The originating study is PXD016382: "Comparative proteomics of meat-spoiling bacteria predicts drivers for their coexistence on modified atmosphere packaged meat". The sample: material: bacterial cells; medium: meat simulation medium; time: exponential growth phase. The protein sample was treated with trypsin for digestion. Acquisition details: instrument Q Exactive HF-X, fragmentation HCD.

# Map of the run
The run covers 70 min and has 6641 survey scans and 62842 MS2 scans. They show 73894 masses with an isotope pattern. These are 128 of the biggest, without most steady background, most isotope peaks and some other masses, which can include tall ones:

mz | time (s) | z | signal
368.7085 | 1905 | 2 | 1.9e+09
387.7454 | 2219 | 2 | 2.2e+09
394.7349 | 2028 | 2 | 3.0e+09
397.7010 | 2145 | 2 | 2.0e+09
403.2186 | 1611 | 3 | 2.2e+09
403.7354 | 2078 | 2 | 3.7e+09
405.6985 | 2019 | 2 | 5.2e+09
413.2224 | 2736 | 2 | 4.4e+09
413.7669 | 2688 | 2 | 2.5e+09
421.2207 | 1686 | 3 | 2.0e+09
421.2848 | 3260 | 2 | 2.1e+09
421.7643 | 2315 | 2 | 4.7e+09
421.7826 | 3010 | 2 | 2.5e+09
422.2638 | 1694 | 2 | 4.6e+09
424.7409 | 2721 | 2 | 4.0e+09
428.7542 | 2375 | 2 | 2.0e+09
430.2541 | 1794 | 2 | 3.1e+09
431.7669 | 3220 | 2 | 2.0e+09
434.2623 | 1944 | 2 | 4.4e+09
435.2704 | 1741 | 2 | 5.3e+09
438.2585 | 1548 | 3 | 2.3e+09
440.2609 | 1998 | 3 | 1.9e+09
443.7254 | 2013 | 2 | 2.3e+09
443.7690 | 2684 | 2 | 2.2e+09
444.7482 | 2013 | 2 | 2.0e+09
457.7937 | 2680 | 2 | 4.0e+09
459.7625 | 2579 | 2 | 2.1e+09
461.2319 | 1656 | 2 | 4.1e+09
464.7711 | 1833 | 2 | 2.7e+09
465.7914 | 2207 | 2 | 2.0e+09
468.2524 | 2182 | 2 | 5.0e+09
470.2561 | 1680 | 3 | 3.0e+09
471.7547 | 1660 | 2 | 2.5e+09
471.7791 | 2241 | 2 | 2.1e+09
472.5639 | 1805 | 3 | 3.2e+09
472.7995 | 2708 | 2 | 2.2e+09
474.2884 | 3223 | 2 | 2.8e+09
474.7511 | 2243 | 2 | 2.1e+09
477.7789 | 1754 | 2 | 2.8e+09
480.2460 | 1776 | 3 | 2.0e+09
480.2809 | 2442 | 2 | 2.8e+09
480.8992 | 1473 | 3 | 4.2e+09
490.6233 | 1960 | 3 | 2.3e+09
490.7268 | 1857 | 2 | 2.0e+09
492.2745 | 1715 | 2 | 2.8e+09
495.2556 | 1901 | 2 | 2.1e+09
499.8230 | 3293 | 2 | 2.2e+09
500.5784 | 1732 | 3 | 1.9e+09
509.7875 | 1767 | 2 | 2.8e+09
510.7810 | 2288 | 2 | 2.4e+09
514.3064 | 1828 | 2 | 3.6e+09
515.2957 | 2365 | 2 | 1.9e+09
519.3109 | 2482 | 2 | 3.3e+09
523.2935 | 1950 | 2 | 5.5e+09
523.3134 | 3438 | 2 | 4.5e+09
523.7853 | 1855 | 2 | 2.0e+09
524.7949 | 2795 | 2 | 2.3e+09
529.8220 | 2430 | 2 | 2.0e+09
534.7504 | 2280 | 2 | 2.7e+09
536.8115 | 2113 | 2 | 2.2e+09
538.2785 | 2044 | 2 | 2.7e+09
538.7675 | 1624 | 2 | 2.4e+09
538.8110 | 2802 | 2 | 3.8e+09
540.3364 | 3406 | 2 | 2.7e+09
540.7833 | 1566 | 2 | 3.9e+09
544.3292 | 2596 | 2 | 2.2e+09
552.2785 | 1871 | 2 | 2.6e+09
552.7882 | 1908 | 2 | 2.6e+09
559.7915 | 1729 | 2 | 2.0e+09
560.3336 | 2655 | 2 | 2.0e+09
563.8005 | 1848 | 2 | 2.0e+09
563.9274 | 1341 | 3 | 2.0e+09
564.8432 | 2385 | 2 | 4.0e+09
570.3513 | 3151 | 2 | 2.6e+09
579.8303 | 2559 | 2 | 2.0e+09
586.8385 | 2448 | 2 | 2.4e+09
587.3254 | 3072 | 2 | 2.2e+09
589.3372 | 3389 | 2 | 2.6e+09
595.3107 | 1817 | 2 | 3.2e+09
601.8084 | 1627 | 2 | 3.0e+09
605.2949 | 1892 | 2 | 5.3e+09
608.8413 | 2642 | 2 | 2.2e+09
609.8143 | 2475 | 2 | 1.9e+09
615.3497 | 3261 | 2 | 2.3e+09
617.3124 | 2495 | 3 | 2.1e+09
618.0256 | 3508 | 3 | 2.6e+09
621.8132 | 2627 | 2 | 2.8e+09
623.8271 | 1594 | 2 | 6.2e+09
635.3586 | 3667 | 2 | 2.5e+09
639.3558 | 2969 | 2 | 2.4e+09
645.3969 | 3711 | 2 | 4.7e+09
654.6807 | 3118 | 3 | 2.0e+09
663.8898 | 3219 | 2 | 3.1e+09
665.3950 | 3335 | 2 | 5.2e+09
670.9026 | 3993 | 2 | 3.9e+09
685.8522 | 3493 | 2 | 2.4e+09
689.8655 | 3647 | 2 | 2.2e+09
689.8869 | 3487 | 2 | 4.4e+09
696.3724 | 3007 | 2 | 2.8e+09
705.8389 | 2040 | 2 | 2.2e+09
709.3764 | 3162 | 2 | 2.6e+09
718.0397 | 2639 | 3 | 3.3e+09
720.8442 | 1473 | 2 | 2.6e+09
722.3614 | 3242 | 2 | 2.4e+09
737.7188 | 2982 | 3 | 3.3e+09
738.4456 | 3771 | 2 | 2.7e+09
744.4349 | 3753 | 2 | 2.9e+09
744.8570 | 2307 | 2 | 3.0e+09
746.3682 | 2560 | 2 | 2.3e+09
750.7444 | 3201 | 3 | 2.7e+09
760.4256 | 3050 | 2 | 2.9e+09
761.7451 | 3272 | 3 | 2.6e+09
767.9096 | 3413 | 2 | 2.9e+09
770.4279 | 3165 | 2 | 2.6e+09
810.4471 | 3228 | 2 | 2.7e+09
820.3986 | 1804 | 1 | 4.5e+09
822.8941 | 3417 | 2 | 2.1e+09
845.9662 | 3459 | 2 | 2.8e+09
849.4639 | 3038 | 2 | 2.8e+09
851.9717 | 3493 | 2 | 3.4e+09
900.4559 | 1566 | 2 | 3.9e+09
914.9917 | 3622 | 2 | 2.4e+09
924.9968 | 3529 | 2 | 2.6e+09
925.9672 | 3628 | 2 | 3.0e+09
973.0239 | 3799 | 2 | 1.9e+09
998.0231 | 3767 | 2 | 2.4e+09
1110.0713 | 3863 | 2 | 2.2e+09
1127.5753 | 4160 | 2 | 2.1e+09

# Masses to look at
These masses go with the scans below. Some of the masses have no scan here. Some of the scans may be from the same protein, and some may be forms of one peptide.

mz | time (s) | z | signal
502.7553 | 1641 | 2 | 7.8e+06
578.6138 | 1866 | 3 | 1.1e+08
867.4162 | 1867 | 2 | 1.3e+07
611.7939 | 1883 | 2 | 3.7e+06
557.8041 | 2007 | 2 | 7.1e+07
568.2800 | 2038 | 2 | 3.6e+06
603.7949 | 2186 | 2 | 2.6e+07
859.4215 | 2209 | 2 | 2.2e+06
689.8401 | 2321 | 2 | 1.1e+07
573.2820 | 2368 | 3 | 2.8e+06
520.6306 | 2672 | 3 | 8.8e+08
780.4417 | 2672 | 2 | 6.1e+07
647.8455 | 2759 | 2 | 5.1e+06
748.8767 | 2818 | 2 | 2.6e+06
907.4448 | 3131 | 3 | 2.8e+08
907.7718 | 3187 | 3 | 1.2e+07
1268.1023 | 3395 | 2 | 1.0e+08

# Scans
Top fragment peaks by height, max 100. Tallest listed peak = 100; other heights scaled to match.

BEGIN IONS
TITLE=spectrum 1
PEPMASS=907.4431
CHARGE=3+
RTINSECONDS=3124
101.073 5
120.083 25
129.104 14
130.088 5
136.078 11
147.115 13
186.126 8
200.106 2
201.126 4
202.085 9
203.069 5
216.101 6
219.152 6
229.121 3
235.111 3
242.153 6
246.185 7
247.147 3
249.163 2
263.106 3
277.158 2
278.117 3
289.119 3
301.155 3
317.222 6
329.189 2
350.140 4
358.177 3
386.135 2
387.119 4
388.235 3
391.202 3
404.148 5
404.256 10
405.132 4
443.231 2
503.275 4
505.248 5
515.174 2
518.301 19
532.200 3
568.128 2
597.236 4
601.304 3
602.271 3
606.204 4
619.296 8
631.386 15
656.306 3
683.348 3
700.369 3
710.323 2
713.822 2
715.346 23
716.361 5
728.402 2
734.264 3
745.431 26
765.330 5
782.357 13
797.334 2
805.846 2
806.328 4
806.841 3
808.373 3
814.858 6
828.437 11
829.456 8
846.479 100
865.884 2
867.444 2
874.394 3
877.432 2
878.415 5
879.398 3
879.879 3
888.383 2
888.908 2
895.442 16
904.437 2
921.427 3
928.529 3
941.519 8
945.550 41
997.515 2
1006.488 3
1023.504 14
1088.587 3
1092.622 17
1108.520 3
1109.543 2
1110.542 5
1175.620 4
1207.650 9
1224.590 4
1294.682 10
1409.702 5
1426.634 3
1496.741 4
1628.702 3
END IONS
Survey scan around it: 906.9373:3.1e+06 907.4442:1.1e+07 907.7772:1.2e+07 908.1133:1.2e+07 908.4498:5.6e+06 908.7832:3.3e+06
Rank 1: GKDGFNYLQSNSDSDFVTNLNSAVK
Estimated probability: 0.99
Annotated peaks:
mz,ion
147.115,y1 +K
246.185,y2 +V
317.222,y3 +A
404.256,y4 +S
518.301,y5 +N
631.386,y6 +L
745.431,y7 +N
846.479,y8 +T
945.550,y9 +V
1092.622,y10 +F
1207.650,y11 +D
1294.682,y12 +S
1409.702,y13 +D
1496.741,y14 +S
186.126,b2 +GK
301.155,b3 +D
358.177,b4 +G
505.248,b5 +F
619.296,b6 +N
782.357,b7 +Y
895.442,b8 +L
1023.504,b9 +Q
1110.542,b10 +S
1224.590,b11 +N
656.306,b12(2+) +S
1426.634,b13 +D
713.822,b13(2+)
1628.702,b15 +SD
814.858,b15(2+)
888.383,b16(2+) +F
129.104,y1-H2O
130.088,y1-NH3
728.402,y7-NH3
829.456,y8-NH3
928.529,y9-NH3
904.437,y17-H2O(2+)
602.271,b6-NH3
765.330,b7-NH3
877.432,b8-H2O
878.415,b8-NH3
805.846,b15-H2O(2+)
879.879,b16-NH3(2+)
867.444,a8
201.126,VT internal
202.085,SN internal
203.069,SD internal
216.101,QS internal
219.152,FV-CO internal
235.111,DF-CO internal
242.153,LQ internal
247.147,FV internal
249.163,YL-CO internal
263.106,DF internal
277.158,YL internal
278.117,NY internal
289.119,SNS internal
329.189,LQS internal
350.140,SDF internal
391.202,NYL internal
404.148,SNSD internal
405.132,SDSD internal
443.231,LQSN internal
101.073,Imm-Q
120.083,Imm-F
136.078,Imm-Y
Likely co-fragmented peptide: AQGALKNEANAEGYESFIIPDDVGGR, charge 3, m/z 907.79; its peaks: b2 200.106, y4 388.235, y7 715.346, y8 828.437, y9 941.519, b10 997.515, y10 1088.587, y11 1175.620

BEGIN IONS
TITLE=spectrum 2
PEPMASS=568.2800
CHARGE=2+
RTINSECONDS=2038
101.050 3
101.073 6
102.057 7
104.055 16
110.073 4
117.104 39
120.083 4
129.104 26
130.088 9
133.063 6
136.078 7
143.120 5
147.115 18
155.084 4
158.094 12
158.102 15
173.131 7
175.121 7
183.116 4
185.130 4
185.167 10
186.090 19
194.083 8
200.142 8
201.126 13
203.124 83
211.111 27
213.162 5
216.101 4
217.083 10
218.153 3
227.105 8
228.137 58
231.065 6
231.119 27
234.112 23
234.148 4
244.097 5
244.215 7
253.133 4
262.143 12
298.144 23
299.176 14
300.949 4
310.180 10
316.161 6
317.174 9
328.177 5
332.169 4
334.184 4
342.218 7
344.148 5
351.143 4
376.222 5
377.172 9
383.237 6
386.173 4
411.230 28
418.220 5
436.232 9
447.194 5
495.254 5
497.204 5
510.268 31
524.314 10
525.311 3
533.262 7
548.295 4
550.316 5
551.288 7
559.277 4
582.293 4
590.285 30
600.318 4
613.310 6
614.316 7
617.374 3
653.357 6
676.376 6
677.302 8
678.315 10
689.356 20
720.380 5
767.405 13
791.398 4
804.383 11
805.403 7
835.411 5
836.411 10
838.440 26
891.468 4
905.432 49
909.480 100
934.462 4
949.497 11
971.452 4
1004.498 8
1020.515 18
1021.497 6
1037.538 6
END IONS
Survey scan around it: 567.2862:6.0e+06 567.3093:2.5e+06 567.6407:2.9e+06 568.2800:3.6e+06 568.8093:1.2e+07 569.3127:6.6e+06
Rank 1: MVTDVGGVDDK
Estimated probability: 0.99
Annotated peaks:
mz,ion
147.115,y1 +K
262.143,y2 +D
377.172,y3 +D
533.262,y5 +GV
590.285,y6 +G
689.356,y7 +V
804.383,y8 +D
905.432,y9 +T
1004.498,y10 +V
231.119,b2 +MV
332.169,b3 +T
447.194,b4 +D
129.104,y1-H2O
130.088,y1-NH3
203.124,a2
559.277,parent-H2O(2+)
104.055,Imm-M

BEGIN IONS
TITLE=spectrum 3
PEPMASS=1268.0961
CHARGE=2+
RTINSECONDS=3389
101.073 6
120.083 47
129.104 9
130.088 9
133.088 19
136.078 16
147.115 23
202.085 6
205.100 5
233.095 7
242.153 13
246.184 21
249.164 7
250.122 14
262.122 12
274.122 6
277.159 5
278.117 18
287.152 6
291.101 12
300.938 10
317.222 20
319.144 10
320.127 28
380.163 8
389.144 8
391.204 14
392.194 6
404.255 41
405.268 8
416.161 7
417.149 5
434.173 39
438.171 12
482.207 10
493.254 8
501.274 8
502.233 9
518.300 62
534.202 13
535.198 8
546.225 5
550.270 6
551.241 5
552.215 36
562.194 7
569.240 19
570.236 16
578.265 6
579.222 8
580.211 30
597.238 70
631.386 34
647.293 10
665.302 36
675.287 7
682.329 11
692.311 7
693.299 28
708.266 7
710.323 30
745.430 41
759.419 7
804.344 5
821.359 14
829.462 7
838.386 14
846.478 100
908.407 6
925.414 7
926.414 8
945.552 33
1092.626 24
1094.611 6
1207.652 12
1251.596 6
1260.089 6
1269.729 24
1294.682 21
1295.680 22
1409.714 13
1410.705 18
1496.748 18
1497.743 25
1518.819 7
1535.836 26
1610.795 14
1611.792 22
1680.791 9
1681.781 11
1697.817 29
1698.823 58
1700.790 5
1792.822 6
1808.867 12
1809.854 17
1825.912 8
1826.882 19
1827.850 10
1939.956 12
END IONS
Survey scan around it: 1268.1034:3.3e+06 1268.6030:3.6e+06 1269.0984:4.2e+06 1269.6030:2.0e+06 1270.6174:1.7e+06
Compared with scan 1, this peptide measures about 185.13 Da lighter. Recurring here: scan 1's y7, y8, y9, y10, y11, y12, y13 and y14. Shifted by that mass: scan 1's b5 to 320.127 (b3 here), b6 to 434.173 (b4 here), b7 to 597.238 (b5 here), b8 to 710.323 (b6 here), b9 to 838.386 (b7 here).
Rank 1: DGFNYLQSNSDSDFVTNLNSAVK
Estimated probability: 0.90
Annotated peaks:
mz,ion
147.115,y1 +K
246.184,y2 +V
317.222,y3 +A
404.255,y4 +S
518.300,y5 +N
631.386,y6 +L
745.430,y7 +N
846.478,y8 +T
945.552,y9 +V
1092.626,y10 +F
1207.652,y11 +D
1294.682,y12 +S
1409.714,y13 +D
1496.748,y14 +S
1610.795,y15 +N
1697.817,y16 +S
320.127,b3 +DGF
434.173,b4 +N
597.238,b5 +Y
710.323,b6 +L
838.386,b7 +Q
925.414,b8 +S
129.104,y1-H2O
130.088,y1-NH3
501.274,y5-NH3
1680.791,y16-NH3
1808.867,y17-NH3
416.161,b4-H2O
417.149,b4-NH3
579.222,b5-H2O
580.211,b5-NH3
692.311,b6-H2O
693.299,b6-NH3
821.359,b7-NH3
569.240,a5
682.329,a6
202.085,SN internal
205.100,GF internal
242.153,LQ internal
249.164,YL-CO internal
250.122,NY-CO internal
262.122,FN internal
277.159,YL internal
278.117,NY internal
319.144,GFN internal
391.204,NYL internal
482.207,GFNY internal
101.073,Imm-Q
120.083,Imm-F
136.078,Imm-Y
1295.680,y12 isotope
1497.743,y14 isotope
1611.792,y15 isotope
1681.781,y16-NH3 isotope
1698.823,y16 isotope

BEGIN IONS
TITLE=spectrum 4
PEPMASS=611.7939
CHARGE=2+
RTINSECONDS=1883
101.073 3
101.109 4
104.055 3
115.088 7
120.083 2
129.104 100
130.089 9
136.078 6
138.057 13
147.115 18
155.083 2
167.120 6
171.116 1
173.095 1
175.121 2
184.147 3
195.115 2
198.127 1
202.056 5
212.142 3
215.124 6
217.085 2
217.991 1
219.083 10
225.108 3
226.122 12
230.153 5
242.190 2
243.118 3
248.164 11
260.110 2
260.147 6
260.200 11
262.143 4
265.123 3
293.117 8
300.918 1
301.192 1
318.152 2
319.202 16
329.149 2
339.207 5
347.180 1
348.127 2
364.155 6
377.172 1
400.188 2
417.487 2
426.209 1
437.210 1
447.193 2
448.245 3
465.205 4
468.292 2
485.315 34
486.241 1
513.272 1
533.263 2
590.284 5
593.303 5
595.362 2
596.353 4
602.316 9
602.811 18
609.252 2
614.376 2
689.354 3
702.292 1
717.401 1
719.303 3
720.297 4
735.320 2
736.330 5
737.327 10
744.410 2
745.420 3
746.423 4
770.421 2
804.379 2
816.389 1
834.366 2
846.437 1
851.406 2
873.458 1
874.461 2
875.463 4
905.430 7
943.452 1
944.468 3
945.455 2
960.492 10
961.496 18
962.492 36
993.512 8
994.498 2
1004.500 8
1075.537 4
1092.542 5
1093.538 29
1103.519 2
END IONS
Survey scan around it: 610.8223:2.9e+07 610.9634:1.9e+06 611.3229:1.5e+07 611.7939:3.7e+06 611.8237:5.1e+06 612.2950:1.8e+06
Against scan 2, the neutral mass is about 87.03 Da heavier. The peaks in common include that scan's y2, y3, y5, y6, y7, y8, y9 and y10. Moved by the same mass: scan 2's b2 to 318.152 (b3 here).
Rank 1: AM[Oxidation]VTDVGGVDDK
Estimated probability: 0.90
Annotated peaks:
mz,ion
147.115,y1 +K
262.143,y2 +D
377.172,y3 +D
533.263,y5 +GV
590.284,y6 +G
689.354,y7 +V
804.379,y8 +D
905.430,y9 +T
1004.500,y10 +V
219.083,b2 +AM[Oxidation]
318.152,b3 +V
129.104,y1-H2O
130.089,y1-NH3
155.083,b2-CH4SO
101.109,Imm-K
104.055,Imm-M

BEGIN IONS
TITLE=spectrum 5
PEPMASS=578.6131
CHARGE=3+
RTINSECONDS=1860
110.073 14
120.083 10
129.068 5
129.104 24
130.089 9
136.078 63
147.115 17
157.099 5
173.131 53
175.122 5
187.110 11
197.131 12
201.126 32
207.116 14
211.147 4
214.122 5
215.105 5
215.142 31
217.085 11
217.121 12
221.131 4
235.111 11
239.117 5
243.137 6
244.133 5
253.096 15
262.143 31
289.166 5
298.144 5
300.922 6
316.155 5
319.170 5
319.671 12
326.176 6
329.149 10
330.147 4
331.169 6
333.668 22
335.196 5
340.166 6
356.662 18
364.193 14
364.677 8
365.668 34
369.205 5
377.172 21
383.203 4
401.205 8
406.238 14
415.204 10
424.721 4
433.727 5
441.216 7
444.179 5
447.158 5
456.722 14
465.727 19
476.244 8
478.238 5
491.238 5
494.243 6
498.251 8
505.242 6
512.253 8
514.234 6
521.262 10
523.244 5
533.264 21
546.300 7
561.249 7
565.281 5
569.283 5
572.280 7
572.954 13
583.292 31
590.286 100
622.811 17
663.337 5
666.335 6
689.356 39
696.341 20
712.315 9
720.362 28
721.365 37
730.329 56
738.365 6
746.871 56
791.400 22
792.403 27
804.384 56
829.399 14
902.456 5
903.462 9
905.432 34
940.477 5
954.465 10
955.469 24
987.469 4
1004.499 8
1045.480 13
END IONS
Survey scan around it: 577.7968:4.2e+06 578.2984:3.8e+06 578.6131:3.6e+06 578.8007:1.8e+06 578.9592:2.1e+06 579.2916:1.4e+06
Relative to scan 4, this peptide measures about 511.24 Da heavier. Recurring here: scan 4's y2, y3, y5, y6, y7, y8, y9 and y10. Shifted by that mass: scan 4's b2 to 730.329 (b7 here), b3 to 829.399 (b8 here).
Rank 1: TTHTAAM[Oxidation]VTDVGGVDDK
Estimated probability: 0.99
Annotated peaks:
mz,ion
147.115,y1 +K
262.143,y2 +D
377.172,y3 +D
476.244,y4 +V
533.264,y5 +G
590.286,y6 +G
689.356,y7 +V
804.384,y8 +D
905.432,y9 +T
1004.499,y10 +V
340.166,b3 +TTH
441.216,b4 +T
512.253,b5 +A
583.292,b6 +A
730.329,b7 +M[Oxidation]
365.668,b7(2+)
829.399,b8 +V
415.204,b8(2+)
465.727,b9(2+) +T
1045.480,b10 +D
523.244,b10(2+)
129.104,y1-H2O
130.089,y1-NH3
244.133,y2-H2O
572.280,y6-H2O
987.469,y10-NH3
494.243,b5-H2O
565.281,b6-H2O
666.335,b7-CH4SO
712.315,b7-H2O
356.662,b7-H2O(2+)
456.722,b9-H2O(2+)
514.234,b10-H2O(2+)
157.099,VG internal
173.131,VT-CO internal
187.110,DV-CO internal
201.126,VT internal
214.122,VGG internal
215.105,DV internal
217.085,TD internal
239.117,TH internal
298.144,VTD-H2O internal
316.155,VTD internal
329.149,DVGG internal
110.073,Imm-H

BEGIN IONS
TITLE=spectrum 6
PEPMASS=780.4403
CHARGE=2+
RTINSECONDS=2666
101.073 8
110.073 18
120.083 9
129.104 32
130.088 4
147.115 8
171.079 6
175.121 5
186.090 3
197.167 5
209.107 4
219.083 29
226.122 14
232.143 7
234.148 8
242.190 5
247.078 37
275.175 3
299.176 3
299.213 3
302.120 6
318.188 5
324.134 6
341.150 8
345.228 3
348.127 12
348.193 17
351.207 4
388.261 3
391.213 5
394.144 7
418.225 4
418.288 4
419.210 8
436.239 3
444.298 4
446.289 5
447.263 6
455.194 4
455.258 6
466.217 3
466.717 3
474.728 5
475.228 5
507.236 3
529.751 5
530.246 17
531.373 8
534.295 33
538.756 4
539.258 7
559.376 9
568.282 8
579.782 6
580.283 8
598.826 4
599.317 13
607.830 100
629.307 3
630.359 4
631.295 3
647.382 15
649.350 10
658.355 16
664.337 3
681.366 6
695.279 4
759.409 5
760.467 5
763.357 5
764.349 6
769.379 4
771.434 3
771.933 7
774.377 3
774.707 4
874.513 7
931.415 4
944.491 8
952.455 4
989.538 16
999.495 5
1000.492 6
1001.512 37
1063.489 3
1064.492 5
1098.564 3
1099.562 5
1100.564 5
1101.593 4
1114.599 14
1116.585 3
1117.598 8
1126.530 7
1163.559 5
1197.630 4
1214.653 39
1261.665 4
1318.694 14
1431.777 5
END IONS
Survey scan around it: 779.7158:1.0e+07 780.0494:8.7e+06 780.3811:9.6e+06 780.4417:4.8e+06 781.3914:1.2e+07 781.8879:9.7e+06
Rank 1: KLGFIGGQEGEVIGR
Estimated probability: 0.99
Annotated peaks:
mz,ion
175.121,y1 +R
232.143,y2 +G
345.228,y3 +I
444.298,y4 +V
630.359,y6 +GE
759.409,y7 +E
944.491,y9 +GQ
1001.512,y10 +G
1114.599,y11 +I
1261.665,y12 +F
1318.694,y13 +G
1431.777,y14 +L
242.190,b2 +KL
299.213,b3 +G
1116.585,b11
1098.564,b11-H2O
1099.562,b11-NH3
1197.630,b12-H2O
771.434,parent-H2O(2+)
771.933,parent-NH3(2+)
101.073,Imm-Q
120.083,Imm-F
1100.564,b11-NH3 isotope
Likely co-fragmented peptide: DMTPQDNLISVNSK, charge 2, m/z 781.39; its peaks: y1 147.115, y2 234.148, b2 247.078, b3 348.127, y3 348.193, y4 447.263, y5 534.295, y6 647.382, y7 760.467, y8 874.513, y9 989.538, y10 1117.598, y11 1214.653

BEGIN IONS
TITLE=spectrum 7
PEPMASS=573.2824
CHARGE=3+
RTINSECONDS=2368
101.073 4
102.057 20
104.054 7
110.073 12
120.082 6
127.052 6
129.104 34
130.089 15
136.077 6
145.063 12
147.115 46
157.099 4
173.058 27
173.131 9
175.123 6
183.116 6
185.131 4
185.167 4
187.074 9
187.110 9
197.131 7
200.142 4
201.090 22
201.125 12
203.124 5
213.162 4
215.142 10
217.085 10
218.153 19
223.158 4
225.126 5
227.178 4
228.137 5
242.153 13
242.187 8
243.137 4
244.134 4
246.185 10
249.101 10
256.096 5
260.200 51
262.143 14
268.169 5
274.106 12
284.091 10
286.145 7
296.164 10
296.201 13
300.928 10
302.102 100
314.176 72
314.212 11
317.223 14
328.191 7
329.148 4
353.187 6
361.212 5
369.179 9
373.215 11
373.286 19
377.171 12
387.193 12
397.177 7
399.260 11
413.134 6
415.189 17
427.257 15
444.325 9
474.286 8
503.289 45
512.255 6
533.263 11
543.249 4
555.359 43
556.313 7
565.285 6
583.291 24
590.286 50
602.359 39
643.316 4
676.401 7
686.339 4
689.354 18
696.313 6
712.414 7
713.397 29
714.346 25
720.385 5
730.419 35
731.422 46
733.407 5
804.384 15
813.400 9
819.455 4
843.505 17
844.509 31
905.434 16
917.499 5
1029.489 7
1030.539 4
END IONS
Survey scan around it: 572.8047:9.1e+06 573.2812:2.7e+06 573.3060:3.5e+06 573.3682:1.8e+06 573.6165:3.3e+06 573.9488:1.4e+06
Against scan 5, this peptide measures about 15.99 Da lighter. Recurring here: that scan's y1, y2, y3, y5, y6, y7, y8 and y9. Shifted by that mass: that scan's b8 to 813.400, b10 to 1029.489.
Rank 1: TTHTAAMVTDVGGVDDK
Estimated probability: 0.99
Annotated peaks:
mz,ion
147.115,y1 +K
262.143,y2 +D
377.171,y3 +D
533.263,y5 +GV
590.286,y6 +G
689.354,y7 +V
804.384,y8 +D
905.434,y9 +T
512.255,b5
583.291,b6 +A
813.400,b8 +MV
1029.489,b10 +TD
129.104,y1-H2O
130.089,y1-NH3
244.134,y2-H2O
565.285,b6-H2O
104.054,Imm-M
110.073,Imm-H
Likely co-fragmented peptide: NGEIQVGEVAK, charge 2, m/z 572.31; its peaks: y2 218.153, y3 317.223, y5 503.289, y6 602.359, y7 730.419, y8 843.505

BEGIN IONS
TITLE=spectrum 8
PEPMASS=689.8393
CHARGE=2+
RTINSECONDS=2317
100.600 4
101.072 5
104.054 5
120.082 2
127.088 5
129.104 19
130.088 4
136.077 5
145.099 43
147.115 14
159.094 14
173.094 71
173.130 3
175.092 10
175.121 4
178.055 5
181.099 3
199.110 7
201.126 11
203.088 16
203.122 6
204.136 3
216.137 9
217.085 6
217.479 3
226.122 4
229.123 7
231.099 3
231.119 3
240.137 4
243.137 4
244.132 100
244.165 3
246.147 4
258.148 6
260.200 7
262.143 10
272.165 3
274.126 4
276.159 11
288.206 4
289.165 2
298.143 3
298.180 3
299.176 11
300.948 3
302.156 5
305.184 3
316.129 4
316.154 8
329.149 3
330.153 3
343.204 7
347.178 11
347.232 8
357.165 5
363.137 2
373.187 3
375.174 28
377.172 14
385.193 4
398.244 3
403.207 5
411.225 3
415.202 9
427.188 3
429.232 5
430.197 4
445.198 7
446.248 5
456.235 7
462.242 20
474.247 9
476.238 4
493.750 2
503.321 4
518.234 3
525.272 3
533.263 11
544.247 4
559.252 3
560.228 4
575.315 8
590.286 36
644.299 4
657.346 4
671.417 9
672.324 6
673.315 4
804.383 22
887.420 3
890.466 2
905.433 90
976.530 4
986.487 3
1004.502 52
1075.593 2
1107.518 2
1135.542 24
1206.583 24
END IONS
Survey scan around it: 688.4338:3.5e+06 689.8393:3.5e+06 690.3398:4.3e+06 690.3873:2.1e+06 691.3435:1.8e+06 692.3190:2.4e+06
Against scan 2, this peptide measures about 243.12 Da heavier. The peaks in common include scan 2's y1, y2, y3, y5, y6, y8, y9 and y10. Moved by the same mass: scan 2's b2 to 474.247 (b5 here).
Rank 1: TAAMVTDVGGVDDK
Estimated probability: 0.99
Annotated peaks:
mz,ion
147.115,y1 +K
262.143,y2 +D
377.172,y3 +D
476.238,y4 +V
533.263,y5 +G
590.286,y6 +G
804.383,y8 +DV
905.433,y9 +T
1004.502,y10 +V
1135.542,y11 +M
1206.583,y12 +A
173.094,b2 +TA
244.132,b3 +A
375.174,b4 +M
474.247,b5 +V
129.104,y1-H2O
130.088,y1-NH3
672.324,y7-NH3
887.420,y9-H2O
986.487,y10-H2O
493.750,y10-H2O(2+)
226.122,b3-H2O
357.165,b4-H2O
456.235,b5-H2O
145.099,a2
216.137,a3
347.178,a4
446.248,a5
173.130,VT-CO internal
175.092,AM-CO internal
201.126,VT internal
203.088,AM internal
203.122,MV-CO internal
217.085,TD internal
231.119,MV internal
274.126,AAM internal
298.143,VTD-H2O internal
302.156,AMV internal
316.154,VTD internal
329.149,DVGG internal
403.207,AMVT internal
104.054,Imm-M

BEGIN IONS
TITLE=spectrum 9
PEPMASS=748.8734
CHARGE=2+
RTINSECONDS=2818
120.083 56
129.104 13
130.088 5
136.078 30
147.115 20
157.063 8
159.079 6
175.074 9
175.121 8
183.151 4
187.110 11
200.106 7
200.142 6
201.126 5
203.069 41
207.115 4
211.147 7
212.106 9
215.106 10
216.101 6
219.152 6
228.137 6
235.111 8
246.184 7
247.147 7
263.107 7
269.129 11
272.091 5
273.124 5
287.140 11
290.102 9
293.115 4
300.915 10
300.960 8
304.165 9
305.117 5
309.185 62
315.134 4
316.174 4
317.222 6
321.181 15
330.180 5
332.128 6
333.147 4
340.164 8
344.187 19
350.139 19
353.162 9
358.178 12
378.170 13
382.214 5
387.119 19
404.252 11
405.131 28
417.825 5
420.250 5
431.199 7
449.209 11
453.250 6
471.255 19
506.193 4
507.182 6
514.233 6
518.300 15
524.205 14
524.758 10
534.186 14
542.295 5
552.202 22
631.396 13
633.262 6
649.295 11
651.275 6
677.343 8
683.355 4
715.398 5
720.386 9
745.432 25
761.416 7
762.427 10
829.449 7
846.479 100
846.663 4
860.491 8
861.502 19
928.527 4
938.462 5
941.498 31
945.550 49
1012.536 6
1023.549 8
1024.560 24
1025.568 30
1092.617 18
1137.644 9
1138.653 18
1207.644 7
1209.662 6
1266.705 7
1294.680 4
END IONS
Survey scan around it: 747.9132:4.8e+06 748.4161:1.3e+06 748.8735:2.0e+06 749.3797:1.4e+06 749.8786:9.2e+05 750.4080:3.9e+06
Compared with scan 3, this peptide measures about 1038.45 Da lighter. Shared peaks include that scan's y4, y5, y7, y8, y9, y10, y11 and y12.
Rank 1: SDSDFVTNLNSAVK
Estimated probability: 0.99
Annotated peaks:
mz,ion
147.115,y1 +K
246.184,y2 +V
317.222,y3 +A
404.252,y4 +S
518.300,y5 +N
745.432,y7 +NL
846.479,y8 +T
945.550,y9 +V
1092.617,y10 +F
1207.644,y11 +D
1294.680,y12 +S
203.069,b2 +SD
290.102,b3 +S
405.131,b4 +D
552.202,b5 +F
651.275,b6 +V
129.104,y1-H2O
130.088,y1-NH3
829.449,y8-NH3
928.527,y9-NH3
272.091,b3-H2O
387.119,b4-H2O
534.186,b5-H2O
633.262,b6-H2O
175.074,a2
524.205,a5
273.124,NSA internal
332.128,SDF-H2O internal
350.139,SDF internal
449.209,SDFV internal
120.083,Imm-F

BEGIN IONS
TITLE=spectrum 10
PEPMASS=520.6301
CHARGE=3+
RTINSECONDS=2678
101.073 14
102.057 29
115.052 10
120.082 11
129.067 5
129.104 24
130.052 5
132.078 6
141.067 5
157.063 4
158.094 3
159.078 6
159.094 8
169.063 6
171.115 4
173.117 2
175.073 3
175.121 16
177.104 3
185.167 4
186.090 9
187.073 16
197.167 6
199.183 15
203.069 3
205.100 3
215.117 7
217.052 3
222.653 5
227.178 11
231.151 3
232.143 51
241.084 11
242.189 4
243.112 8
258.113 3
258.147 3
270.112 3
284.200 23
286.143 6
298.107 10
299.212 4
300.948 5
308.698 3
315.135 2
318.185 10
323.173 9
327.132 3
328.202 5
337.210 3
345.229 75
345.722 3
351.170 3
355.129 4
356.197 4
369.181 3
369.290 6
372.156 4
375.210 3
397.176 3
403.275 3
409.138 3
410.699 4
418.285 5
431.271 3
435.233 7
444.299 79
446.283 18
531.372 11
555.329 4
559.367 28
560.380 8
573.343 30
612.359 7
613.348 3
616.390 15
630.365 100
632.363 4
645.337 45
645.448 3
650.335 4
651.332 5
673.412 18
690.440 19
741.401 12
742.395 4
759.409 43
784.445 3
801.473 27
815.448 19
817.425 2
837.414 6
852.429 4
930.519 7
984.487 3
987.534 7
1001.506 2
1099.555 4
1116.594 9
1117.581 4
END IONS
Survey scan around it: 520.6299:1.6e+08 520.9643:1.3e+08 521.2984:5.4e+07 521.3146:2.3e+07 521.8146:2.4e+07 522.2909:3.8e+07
The same neutral mass as scan 6, at another charge and at about the same time. Shared peaks include scan 6's b3, y1, y2, y3, y4, y6, y7 and y10.
Rank 1: KLGFIGGQEGEVIGR
Estimated probability: 0.99
Annotated peaks:
mz,ion
175.121,y1 +R
232.143,y2 +G
345.229,y3 +I
173.117,y3(2+)
444.299,y4 +V
222.653,y4(2+)
573.343,y5 +E
630.365,y6 +G
759.409,y7 +E
1001.506,y10 +GGQ
242.189,b2 +KL
299.212,b3 +G
446.283,b4 +F
559.367,b5 +I
616.390,b6 +G
308.698,b6(2+)
673.412,b7 +G
337.210,b7(2+)
801.473,b8 +Q
930.519,b9 +E
987.534,b10 +G
158.094,y1-NH3
215.117,y2-NH3
328.202,y3-NH3
555.329,y5-H2O
612.359,y6-H2O
741.401,y7-H2O
435.233,y8-H2O(2+)
984.487,y10-NH3
651.332,y13-NH3(2+)
784.445,b8-NH3
1099.555,b11-NH3
418.285,a4
531.372,a5
115.052,GG internal
159.078,EG-CO internal
169.063,EG-H2O internal
171.115,LG internal
177.104,GF-CO internal
186.090,GQ internal
187.073,EG internal
205.100,GF internal
243.112,GGQ internal
258.113,QE internal
286.143,GEV internal
315.135,GQE internal
318.185,LGF internal
356.197,IGGQ internal
372.156,GGQE internal
375.210,GFIG internal
431.271,LGFI internal
101.073,Imm-Q
102.057,Imm-E
120.082,Imm-F

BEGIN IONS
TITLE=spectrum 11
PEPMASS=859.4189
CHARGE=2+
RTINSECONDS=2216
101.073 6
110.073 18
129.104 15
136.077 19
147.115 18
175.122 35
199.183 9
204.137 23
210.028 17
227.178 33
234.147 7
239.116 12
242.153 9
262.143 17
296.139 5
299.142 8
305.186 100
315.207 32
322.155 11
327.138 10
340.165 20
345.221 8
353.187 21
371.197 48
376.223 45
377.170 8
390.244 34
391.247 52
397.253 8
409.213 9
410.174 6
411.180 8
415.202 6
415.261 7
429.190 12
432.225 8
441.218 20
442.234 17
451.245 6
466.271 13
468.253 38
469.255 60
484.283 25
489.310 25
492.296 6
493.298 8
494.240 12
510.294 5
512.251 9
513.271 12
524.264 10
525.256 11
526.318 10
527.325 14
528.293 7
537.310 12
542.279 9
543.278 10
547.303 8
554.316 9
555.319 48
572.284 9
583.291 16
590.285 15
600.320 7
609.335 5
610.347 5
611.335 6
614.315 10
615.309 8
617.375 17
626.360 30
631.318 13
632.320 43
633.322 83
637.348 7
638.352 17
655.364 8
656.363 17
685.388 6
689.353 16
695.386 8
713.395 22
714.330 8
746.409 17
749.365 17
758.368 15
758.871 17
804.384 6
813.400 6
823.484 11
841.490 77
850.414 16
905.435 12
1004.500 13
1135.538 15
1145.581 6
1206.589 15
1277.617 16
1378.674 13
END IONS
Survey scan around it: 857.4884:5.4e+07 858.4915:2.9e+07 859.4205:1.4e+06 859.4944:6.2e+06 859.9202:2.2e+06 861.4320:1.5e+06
Same neutral mass as scan 7, in a different charge state, but 3 min earlier. The peaks in common include that scan's b8, y1, y2, y3, y6, y7, y8 and y9.
Rank 1: TTHTAAMVTDVGGVDDK
Estimated probability: 0.99
Annotated peaks:
mz,ion
147.115,y1 +K
262.143,y2 +D
377.170,y3 +D
590.285,y6 +GGV
689.353,y7 +V
804.384,y8 +D
905.435,y9 +T
1004.500,y10 +V
1135.538,y11 +M
1206.589,y12 +A
1277.617,y13 +A
1378.674,y14 +T
758.368,y15(2+) +H
340.165,b3 +TTH
441.218,b4 +T
512.251,b5 +A
583.291,b6 +A
714.330,b7 +M
813.400,b8 +V
129.104,y1-H2O
749.365,y15-H2O(2+)
322.155,b3-H2O
494.240,b5-H2O
850.414,parent-H2O(2+)
110.073,Imm-H
758.871,y15(2+) isotope

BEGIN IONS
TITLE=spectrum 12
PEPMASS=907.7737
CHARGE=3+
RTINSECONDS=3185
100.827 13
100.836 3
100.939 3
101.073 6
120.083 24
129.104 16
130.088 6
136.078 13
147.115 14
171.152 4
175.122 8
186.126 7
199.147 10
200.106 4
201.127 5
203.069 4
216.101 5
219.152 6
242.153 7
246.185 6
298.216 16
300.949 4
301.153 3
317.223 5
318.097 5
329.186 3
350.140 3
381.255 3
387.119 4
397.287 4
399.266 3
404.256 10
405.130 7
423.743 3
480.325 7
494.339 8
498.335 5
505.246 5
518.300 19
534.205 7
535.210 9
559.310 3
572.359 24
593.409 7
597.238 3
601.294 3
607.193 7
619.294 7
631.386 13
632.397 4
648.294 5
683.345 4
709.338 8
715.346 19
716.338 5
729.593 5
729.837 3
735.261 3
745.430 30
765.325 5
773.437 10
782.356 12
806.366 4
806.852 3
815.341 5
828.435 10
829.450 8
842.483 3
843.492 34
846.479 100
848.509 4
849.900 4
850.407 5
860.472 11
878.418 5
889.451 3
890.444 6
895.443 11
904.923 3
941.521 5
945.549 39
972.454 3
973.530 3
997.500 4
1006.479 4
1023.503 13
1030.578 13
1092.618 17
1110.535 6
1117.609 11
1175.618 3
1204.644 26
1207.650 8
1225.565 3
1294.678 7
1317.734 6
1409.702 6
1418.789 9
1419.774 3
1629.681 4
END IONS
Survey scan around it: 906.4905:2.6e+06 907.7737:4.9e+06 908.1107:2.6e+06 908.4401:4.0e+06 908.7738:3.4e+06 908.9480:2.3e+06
Relative to scan 1, the neutral mass is about 0.99 Da heavier. Shared peaks include scan 1's y6, y7, y8, y9, y10, y11, y12 and y13. Moved by the same mass, divided by the ion's charge: that scan's b11 to 1225.565, b15 to 1629.681, b15(2+) to 815.341.
Rank 1: GKDGFNYLQSN[Deamidated]SDSDFVTNLNSAVK
Estimated probability: 0.98
Annotated peaks:
mz,ion
147.115,y1 +K
246.185,y2 +V
317.223,y3 +A
404.256,y4 +S
518.300,y5 +N
631.386,y6 +L
745.430,y7 +N
846.479,y8 +T
423.743,y8(2+)
945.549,y9 +V
1092.618,y10 +F
1207.650,y11 +D
1294.678,y12 +S
1409.702,y13 +D
849.900,y16(2+) +SN[Deamidated]S
186.126,b2 +GK
301.153,b3 +D
505.246,b5 +GF
619.294,b6 +N
782.356,b7 +Y
895.443,b8 +L
1023.503,b9 +Q
1110.535,b10 +S
1225.565,b11 +N[Deamidated]
1629.681,b15
815.341,b15(2+)
129.104,y1-H2O
130.088,y1-NH3
829.450,y8-NH3
904.923,y17-H2O(2+)
765.325,b7-NH3
878.418,b8-NH3
1006.479,b9-NH3
648.294,b12-NH3(2+)
201.127,VT internal
203.069,SN[Deamidated] internal
216.101,QS internal
242.153,LQ internal
318.097,N[Deamidated]SD internal
329.186,LQS internal
350.140,SDF internal
405.130,SN[Deamidated]SD internal
101.073,Imm-Q
120.083,Imm-F
136.078,Imm-Y
850.407,y16(2+) isotope

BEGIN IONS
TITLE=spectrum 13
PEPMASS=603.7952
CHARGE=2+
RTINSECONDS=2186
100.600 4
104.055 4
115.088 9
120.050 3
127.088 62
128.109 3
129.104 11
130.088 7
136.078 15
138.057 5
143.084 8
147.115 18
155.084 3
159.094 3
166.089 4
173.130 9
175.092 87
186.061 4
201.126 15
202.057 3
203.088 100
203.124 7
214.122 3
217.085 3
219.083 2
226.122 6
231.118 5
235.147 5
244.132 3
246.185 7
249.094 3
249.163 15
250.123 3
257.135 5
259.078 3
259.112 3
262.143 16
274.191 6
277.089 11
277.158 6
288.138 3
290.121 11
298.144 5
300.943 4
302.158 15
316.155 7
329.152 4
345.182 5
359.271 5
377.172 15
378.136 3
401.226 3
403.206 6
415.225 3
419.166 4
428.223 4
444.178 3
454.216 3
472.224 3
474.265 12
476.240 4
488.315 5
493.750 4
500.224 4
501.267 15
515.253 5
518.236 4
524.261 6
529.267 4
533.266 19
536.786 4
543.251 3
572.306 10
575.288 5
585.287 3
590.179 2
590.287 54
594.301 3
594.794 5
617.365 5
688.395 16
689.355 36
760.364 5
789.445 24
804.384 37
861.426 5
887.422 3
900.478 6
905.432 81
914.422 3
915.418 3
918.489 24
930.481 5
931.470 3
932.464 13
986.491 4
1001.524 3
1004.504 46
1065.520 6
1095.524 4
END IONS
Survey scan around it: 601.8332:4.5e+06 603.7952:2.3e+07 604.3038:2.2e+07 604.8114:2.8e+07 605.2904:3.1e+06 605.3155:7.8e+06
Relative to scan 4, the neutral mass is about 16.00 Da lighter. Shared peaks include scan 4's y2, y3, y5, y6, y7, y8, y9 and y10. Moved by the same mass: that scan's b2 to 203.088, b3 to 302.158.
Rank 1: AMVTDVGGVDDK
Estimated probability: 0.99
Annotated peaks:
mz,ion
147.115,y1 +K
262.143,y2 +D
377.172,y3 +D
476.240,y4 +V
533.266,y5 +G
590.287,y6 +G
689.355,y7 +V
345.182,y7(2+)
804.384,y8 +D
905.432,y9 +T
1004.504,y10 +V
203.088,b2 +AM
302.158,b3 +V
403.206,b4 +T
518.236,b5 +D
129.104,y1-H2O
130.088,y1-NH3
244.132,y2-H2O
515.253,y5-H2O
887.422,y9-H2O
986.491,y10-H2O
493.750,y10-H2O(2+)
500.224,b5-H2O
175.092,a2
594.794,parent-H2O(2+)
173.130,VT-CO internal
201.126,VT internal
203.124,MV-CO internal
214.122,VGG internal
217.085,TD internal
231.118,MV internal
298.144,VTD-H2O internal
316.155,VTD internal
329.152,DVGG internal
415.225,VTDV internal
104.055,Imm-M

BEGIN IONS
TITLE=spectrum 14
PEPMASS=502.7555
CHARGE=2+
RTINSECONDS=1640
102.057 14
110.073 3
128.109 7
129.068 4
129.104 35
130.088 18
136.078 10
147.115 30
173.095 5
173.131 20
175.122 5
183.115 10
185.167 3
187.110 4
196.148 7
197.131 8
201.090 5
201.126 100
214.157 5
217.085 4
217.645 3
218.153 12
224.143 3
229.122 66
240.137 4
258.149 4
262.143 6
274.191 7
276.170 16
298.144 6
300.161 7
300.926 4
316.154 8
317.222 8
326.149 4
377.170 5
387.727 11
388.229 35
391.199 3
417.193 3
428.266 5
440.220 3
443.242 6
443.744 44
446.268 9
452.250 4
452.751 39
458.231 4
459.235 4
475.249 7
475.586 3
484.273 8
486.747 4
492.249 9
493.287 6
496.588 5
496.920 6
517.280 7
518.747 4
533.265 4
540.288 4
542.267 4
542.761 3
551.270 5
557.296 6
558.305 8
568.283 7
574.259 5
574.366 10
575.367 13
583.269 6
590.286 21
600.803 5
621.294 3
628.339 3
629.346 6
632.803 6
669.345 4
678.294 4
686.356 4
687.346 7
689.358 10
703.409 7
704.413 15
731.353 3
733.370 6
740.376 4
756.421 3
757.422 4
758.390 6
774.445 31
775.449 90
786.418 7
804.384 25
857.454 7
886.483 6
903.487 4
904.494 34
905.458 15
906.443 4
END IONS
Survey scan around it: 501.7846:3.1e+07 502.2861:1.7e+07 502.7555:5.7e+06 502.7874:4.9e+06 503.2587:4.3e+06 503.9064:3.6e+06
Relative to scan 2, the neutral mass is about 131.05 Da lighter. Shared peaks include scan 2's y1, y2, y3, y5, y6, y7 and y8. Shifted by that mass: that scan's b3 to 201.126 (b2 here), b4 to 316.154 (b3 here).
Rank 1: VTDVGGVDDK
Estimated probability: 0.99
Annotated peaks:
mz,ion
147.115,y1 +K
262.143,y2 +D
377.170,y3 +D
533.265,y5 +GV
590.286,y6 +G
689.358,y7 +V
804.384,y8 +D
201.126,b2 +VT
316.154,b3 +D
628.339,b7
129.104,y1-H2O
130.088,y1-NH3
458.231,y4-H2O
183.115,b2-H2O
298.144,b3-H2O
173.131,a2

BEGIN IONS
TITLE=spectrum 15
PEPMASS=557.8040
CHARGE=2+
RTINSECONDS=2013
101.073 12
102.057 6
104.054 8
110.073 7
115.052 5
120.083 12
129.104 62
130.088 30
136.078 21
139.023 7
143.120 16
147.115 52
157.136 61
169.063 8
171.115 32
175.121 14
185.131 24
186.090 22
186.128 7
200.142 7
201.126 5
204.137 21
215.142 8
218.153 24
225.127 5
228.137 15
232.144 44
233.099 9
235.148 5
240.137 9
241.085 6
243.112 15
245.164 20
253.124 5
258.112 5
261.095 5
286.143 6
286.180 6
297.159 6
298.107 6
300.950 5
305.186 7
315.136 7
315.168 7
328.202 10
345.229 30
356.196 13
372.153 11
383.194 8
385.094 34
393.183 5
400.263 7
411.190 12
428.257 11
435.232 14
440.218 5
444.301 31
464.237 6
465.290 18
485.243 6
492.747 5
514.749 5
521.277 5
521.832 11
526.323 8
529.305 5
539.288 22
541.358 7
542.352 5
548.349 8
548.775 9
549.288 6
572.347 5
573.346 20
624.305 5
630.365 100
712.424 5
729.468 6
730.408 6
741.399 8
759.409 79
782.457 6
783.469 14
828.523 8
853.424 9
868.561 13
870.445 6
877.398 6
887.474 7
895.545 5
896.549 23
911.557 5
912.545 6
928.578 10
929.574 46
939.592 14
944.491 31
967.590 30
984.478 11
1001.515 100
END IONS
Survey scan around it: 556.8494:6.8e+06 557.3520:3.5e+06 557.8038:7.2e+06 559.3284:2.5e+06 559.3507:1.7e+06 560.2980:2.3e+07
Against scan 6, the neutral mass is about 445.27 Da lighter. The peaks in common include that scan's y1, y2, y3, y4, y6, y7, y9 and y10.
Rank 1: IGGQEGEVIGR
Estimated probability: 0.99
Annotated peaks:
mz,ion
175.121,y1 +R
232.144,y2 +G
345.229,y3 +I
444.301,y4 +V
573.346,y5 +E
630.365,y6 +G
759.409,y7 +E
887.474,y8 +Q
944.491,y9 +G
1001.515,y10 +G
171.115,b2 +IG
228.137,b3 +G
356.196,b4 +Q
485.243,b5 +E
328.202,y3-NH3
741.399,y7-H2O
870.445,y8-NH3
435.232,y8-H2O(2+)
464.237,y9-NH3(2+)
492.747,y10-NH3(2+)
143.120,a2
200.142,a3
549.288,parent-NH3(2+)
243.112,GGQ internal
286.143,GEV internal
315.136,GQE internal
101.073,Imm-Q
102.057,Imm-E

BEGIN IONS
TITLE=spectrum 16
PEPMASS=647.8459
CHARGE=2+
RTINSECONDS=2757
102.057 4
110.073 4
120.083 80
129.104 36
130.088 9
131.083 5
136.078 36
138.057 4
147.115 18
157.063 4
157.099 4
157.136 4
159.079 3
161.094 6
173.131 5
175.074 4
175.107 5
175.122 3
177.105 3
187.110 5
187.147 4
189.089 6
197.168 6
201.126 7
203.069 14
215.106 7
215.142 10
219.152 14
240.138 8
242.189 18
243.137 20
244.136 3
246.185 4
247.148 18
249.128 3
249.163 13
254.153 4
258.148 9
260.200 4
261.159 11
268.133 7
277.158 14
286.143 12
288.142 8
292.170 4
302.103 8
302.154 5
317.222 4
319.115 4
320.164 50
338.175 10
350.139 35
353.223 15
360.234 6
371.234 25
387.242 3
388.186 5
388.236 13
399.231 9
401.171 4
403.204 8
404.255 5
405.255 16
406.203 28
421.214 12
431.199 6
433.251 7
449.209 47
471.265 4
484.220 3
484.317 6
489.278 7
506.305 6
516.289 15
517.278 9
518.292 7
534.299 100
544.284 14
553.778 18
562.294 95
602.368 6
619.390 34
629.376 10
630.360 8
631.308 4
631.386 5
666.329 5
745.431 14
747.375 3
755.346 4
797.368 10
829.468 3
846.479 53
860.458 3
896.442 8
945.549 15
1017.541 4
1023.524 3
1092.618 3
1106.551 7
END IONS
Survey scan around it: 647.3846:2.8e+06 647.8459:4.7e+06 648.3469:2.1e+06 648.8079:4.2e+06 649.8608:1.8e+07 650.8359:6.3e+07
Relative to scan 9, the neutral mass is about 202.05 Da lighter. Shared peaks include that scan's y1, y2, y3, y4, y7, y8, y9 and y10. Moved by the same mass: scan 9's b5 to 350.139 (b3 here), b6 to 449.209 (b4 here).
Rank 1: SDFVTNLNSAVK
Estimated probability: 0.99
Annotated peaks:
mz,ion
147.115,y1 +K
246.185,y2 +V
317.222,y3 +A
404.255,y4 +S
631.386,y6 +LN
745.431,y7 +N
846.479,y8 +T
945.549,y9 +V
1092.618,y10 +F
203.069,b2 +SD
350.139,b3 +F
449.209,b4 +V
129.104,y1-H2O
130.088,y1-NH3
431.199,b4-H2O
175.074,a2
421.214,a4
240.138,SAV-H2O internal
258.148,SAV internal
120.083,Imm-F

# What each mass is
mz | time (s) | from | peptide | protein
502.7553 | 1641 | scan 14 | VTDVGGVDDK | BMP family protein (A0AAW9JUP6)
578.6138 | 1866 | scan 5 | TTHTAAM[Oxidation]VTDVGGVDDK | BMP family protein (A0AAW9JUP6)
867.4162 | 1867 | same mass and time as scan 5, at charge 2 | TTHTAAM[Oxidation]VTDVGGVDDK | BMP family protein (A0AAW9JUP6)
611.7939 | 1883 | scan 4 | AM[Oxidation]VTDVGGVDDK | BMP family protein (A0AAW9JUP6)
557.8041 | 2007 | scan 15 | IGGQEGEVIGR | BMP family protein (A0AAW9JUP6)
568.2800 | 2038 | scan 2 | MVTDVGGVDDK | BMP family protein (A0AAW9JUP6)
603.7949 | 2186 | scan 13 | AMVTDVGGVDDK | BMP family protein (A0AAW9JUP6)
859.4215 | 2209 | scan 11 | TTHTAAMVTDVGGVDDK | BMP family protein (A0AAW9JUP6)
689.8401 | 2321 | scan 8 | TAAMVTDVGGVDDK | BMP family protein (A0AAW9JUP6)
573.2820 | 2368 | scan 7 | TTHTAAMVTDVGGVDDK | BMP family protein (A0AAW9JUP6)
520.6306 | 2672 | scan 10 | KLGFIGGQEGEVIGR | BMP family protein (A0AAW9JUP6)
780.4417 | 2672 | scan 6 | KLGFIGGQEGEVIGR | BMP family protein (A0AAW9JUP6)
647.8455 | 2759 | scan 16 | SDFVTNLNSAVK | BMP family protein (A0AAW9JUP6)
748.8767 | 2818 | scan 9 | SDSDFVTNLNSAVK | BMP family protein (A0AAW9JUP6)
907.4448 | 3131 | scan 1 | GKDGFNYLQSNSDSDFVTNLNSAVK | BMP family protein (A0AAW9JUP6)
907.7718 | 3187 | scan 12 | GKDGFNYLQSN[Deamidated]SDSDFVTNLNSAVK | BMP family protein (A0AAW9JUP6)
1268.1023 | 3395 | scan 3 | DGFNYLQSNSDSDFVTNLNSAVK | BMP family protein (A0AAW9JUP6)

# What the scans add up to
- Scans 1, 2, 3, 4, 5, 6, 7, 8, 9, 10, 11, 12, 13, 14, 15 and 16: 11 peptides of BMP family protein (RAK27_06530, A0AAW9JUP6). These scans cover residues 40-56, 78-102 and 169-183 of its 350 residues.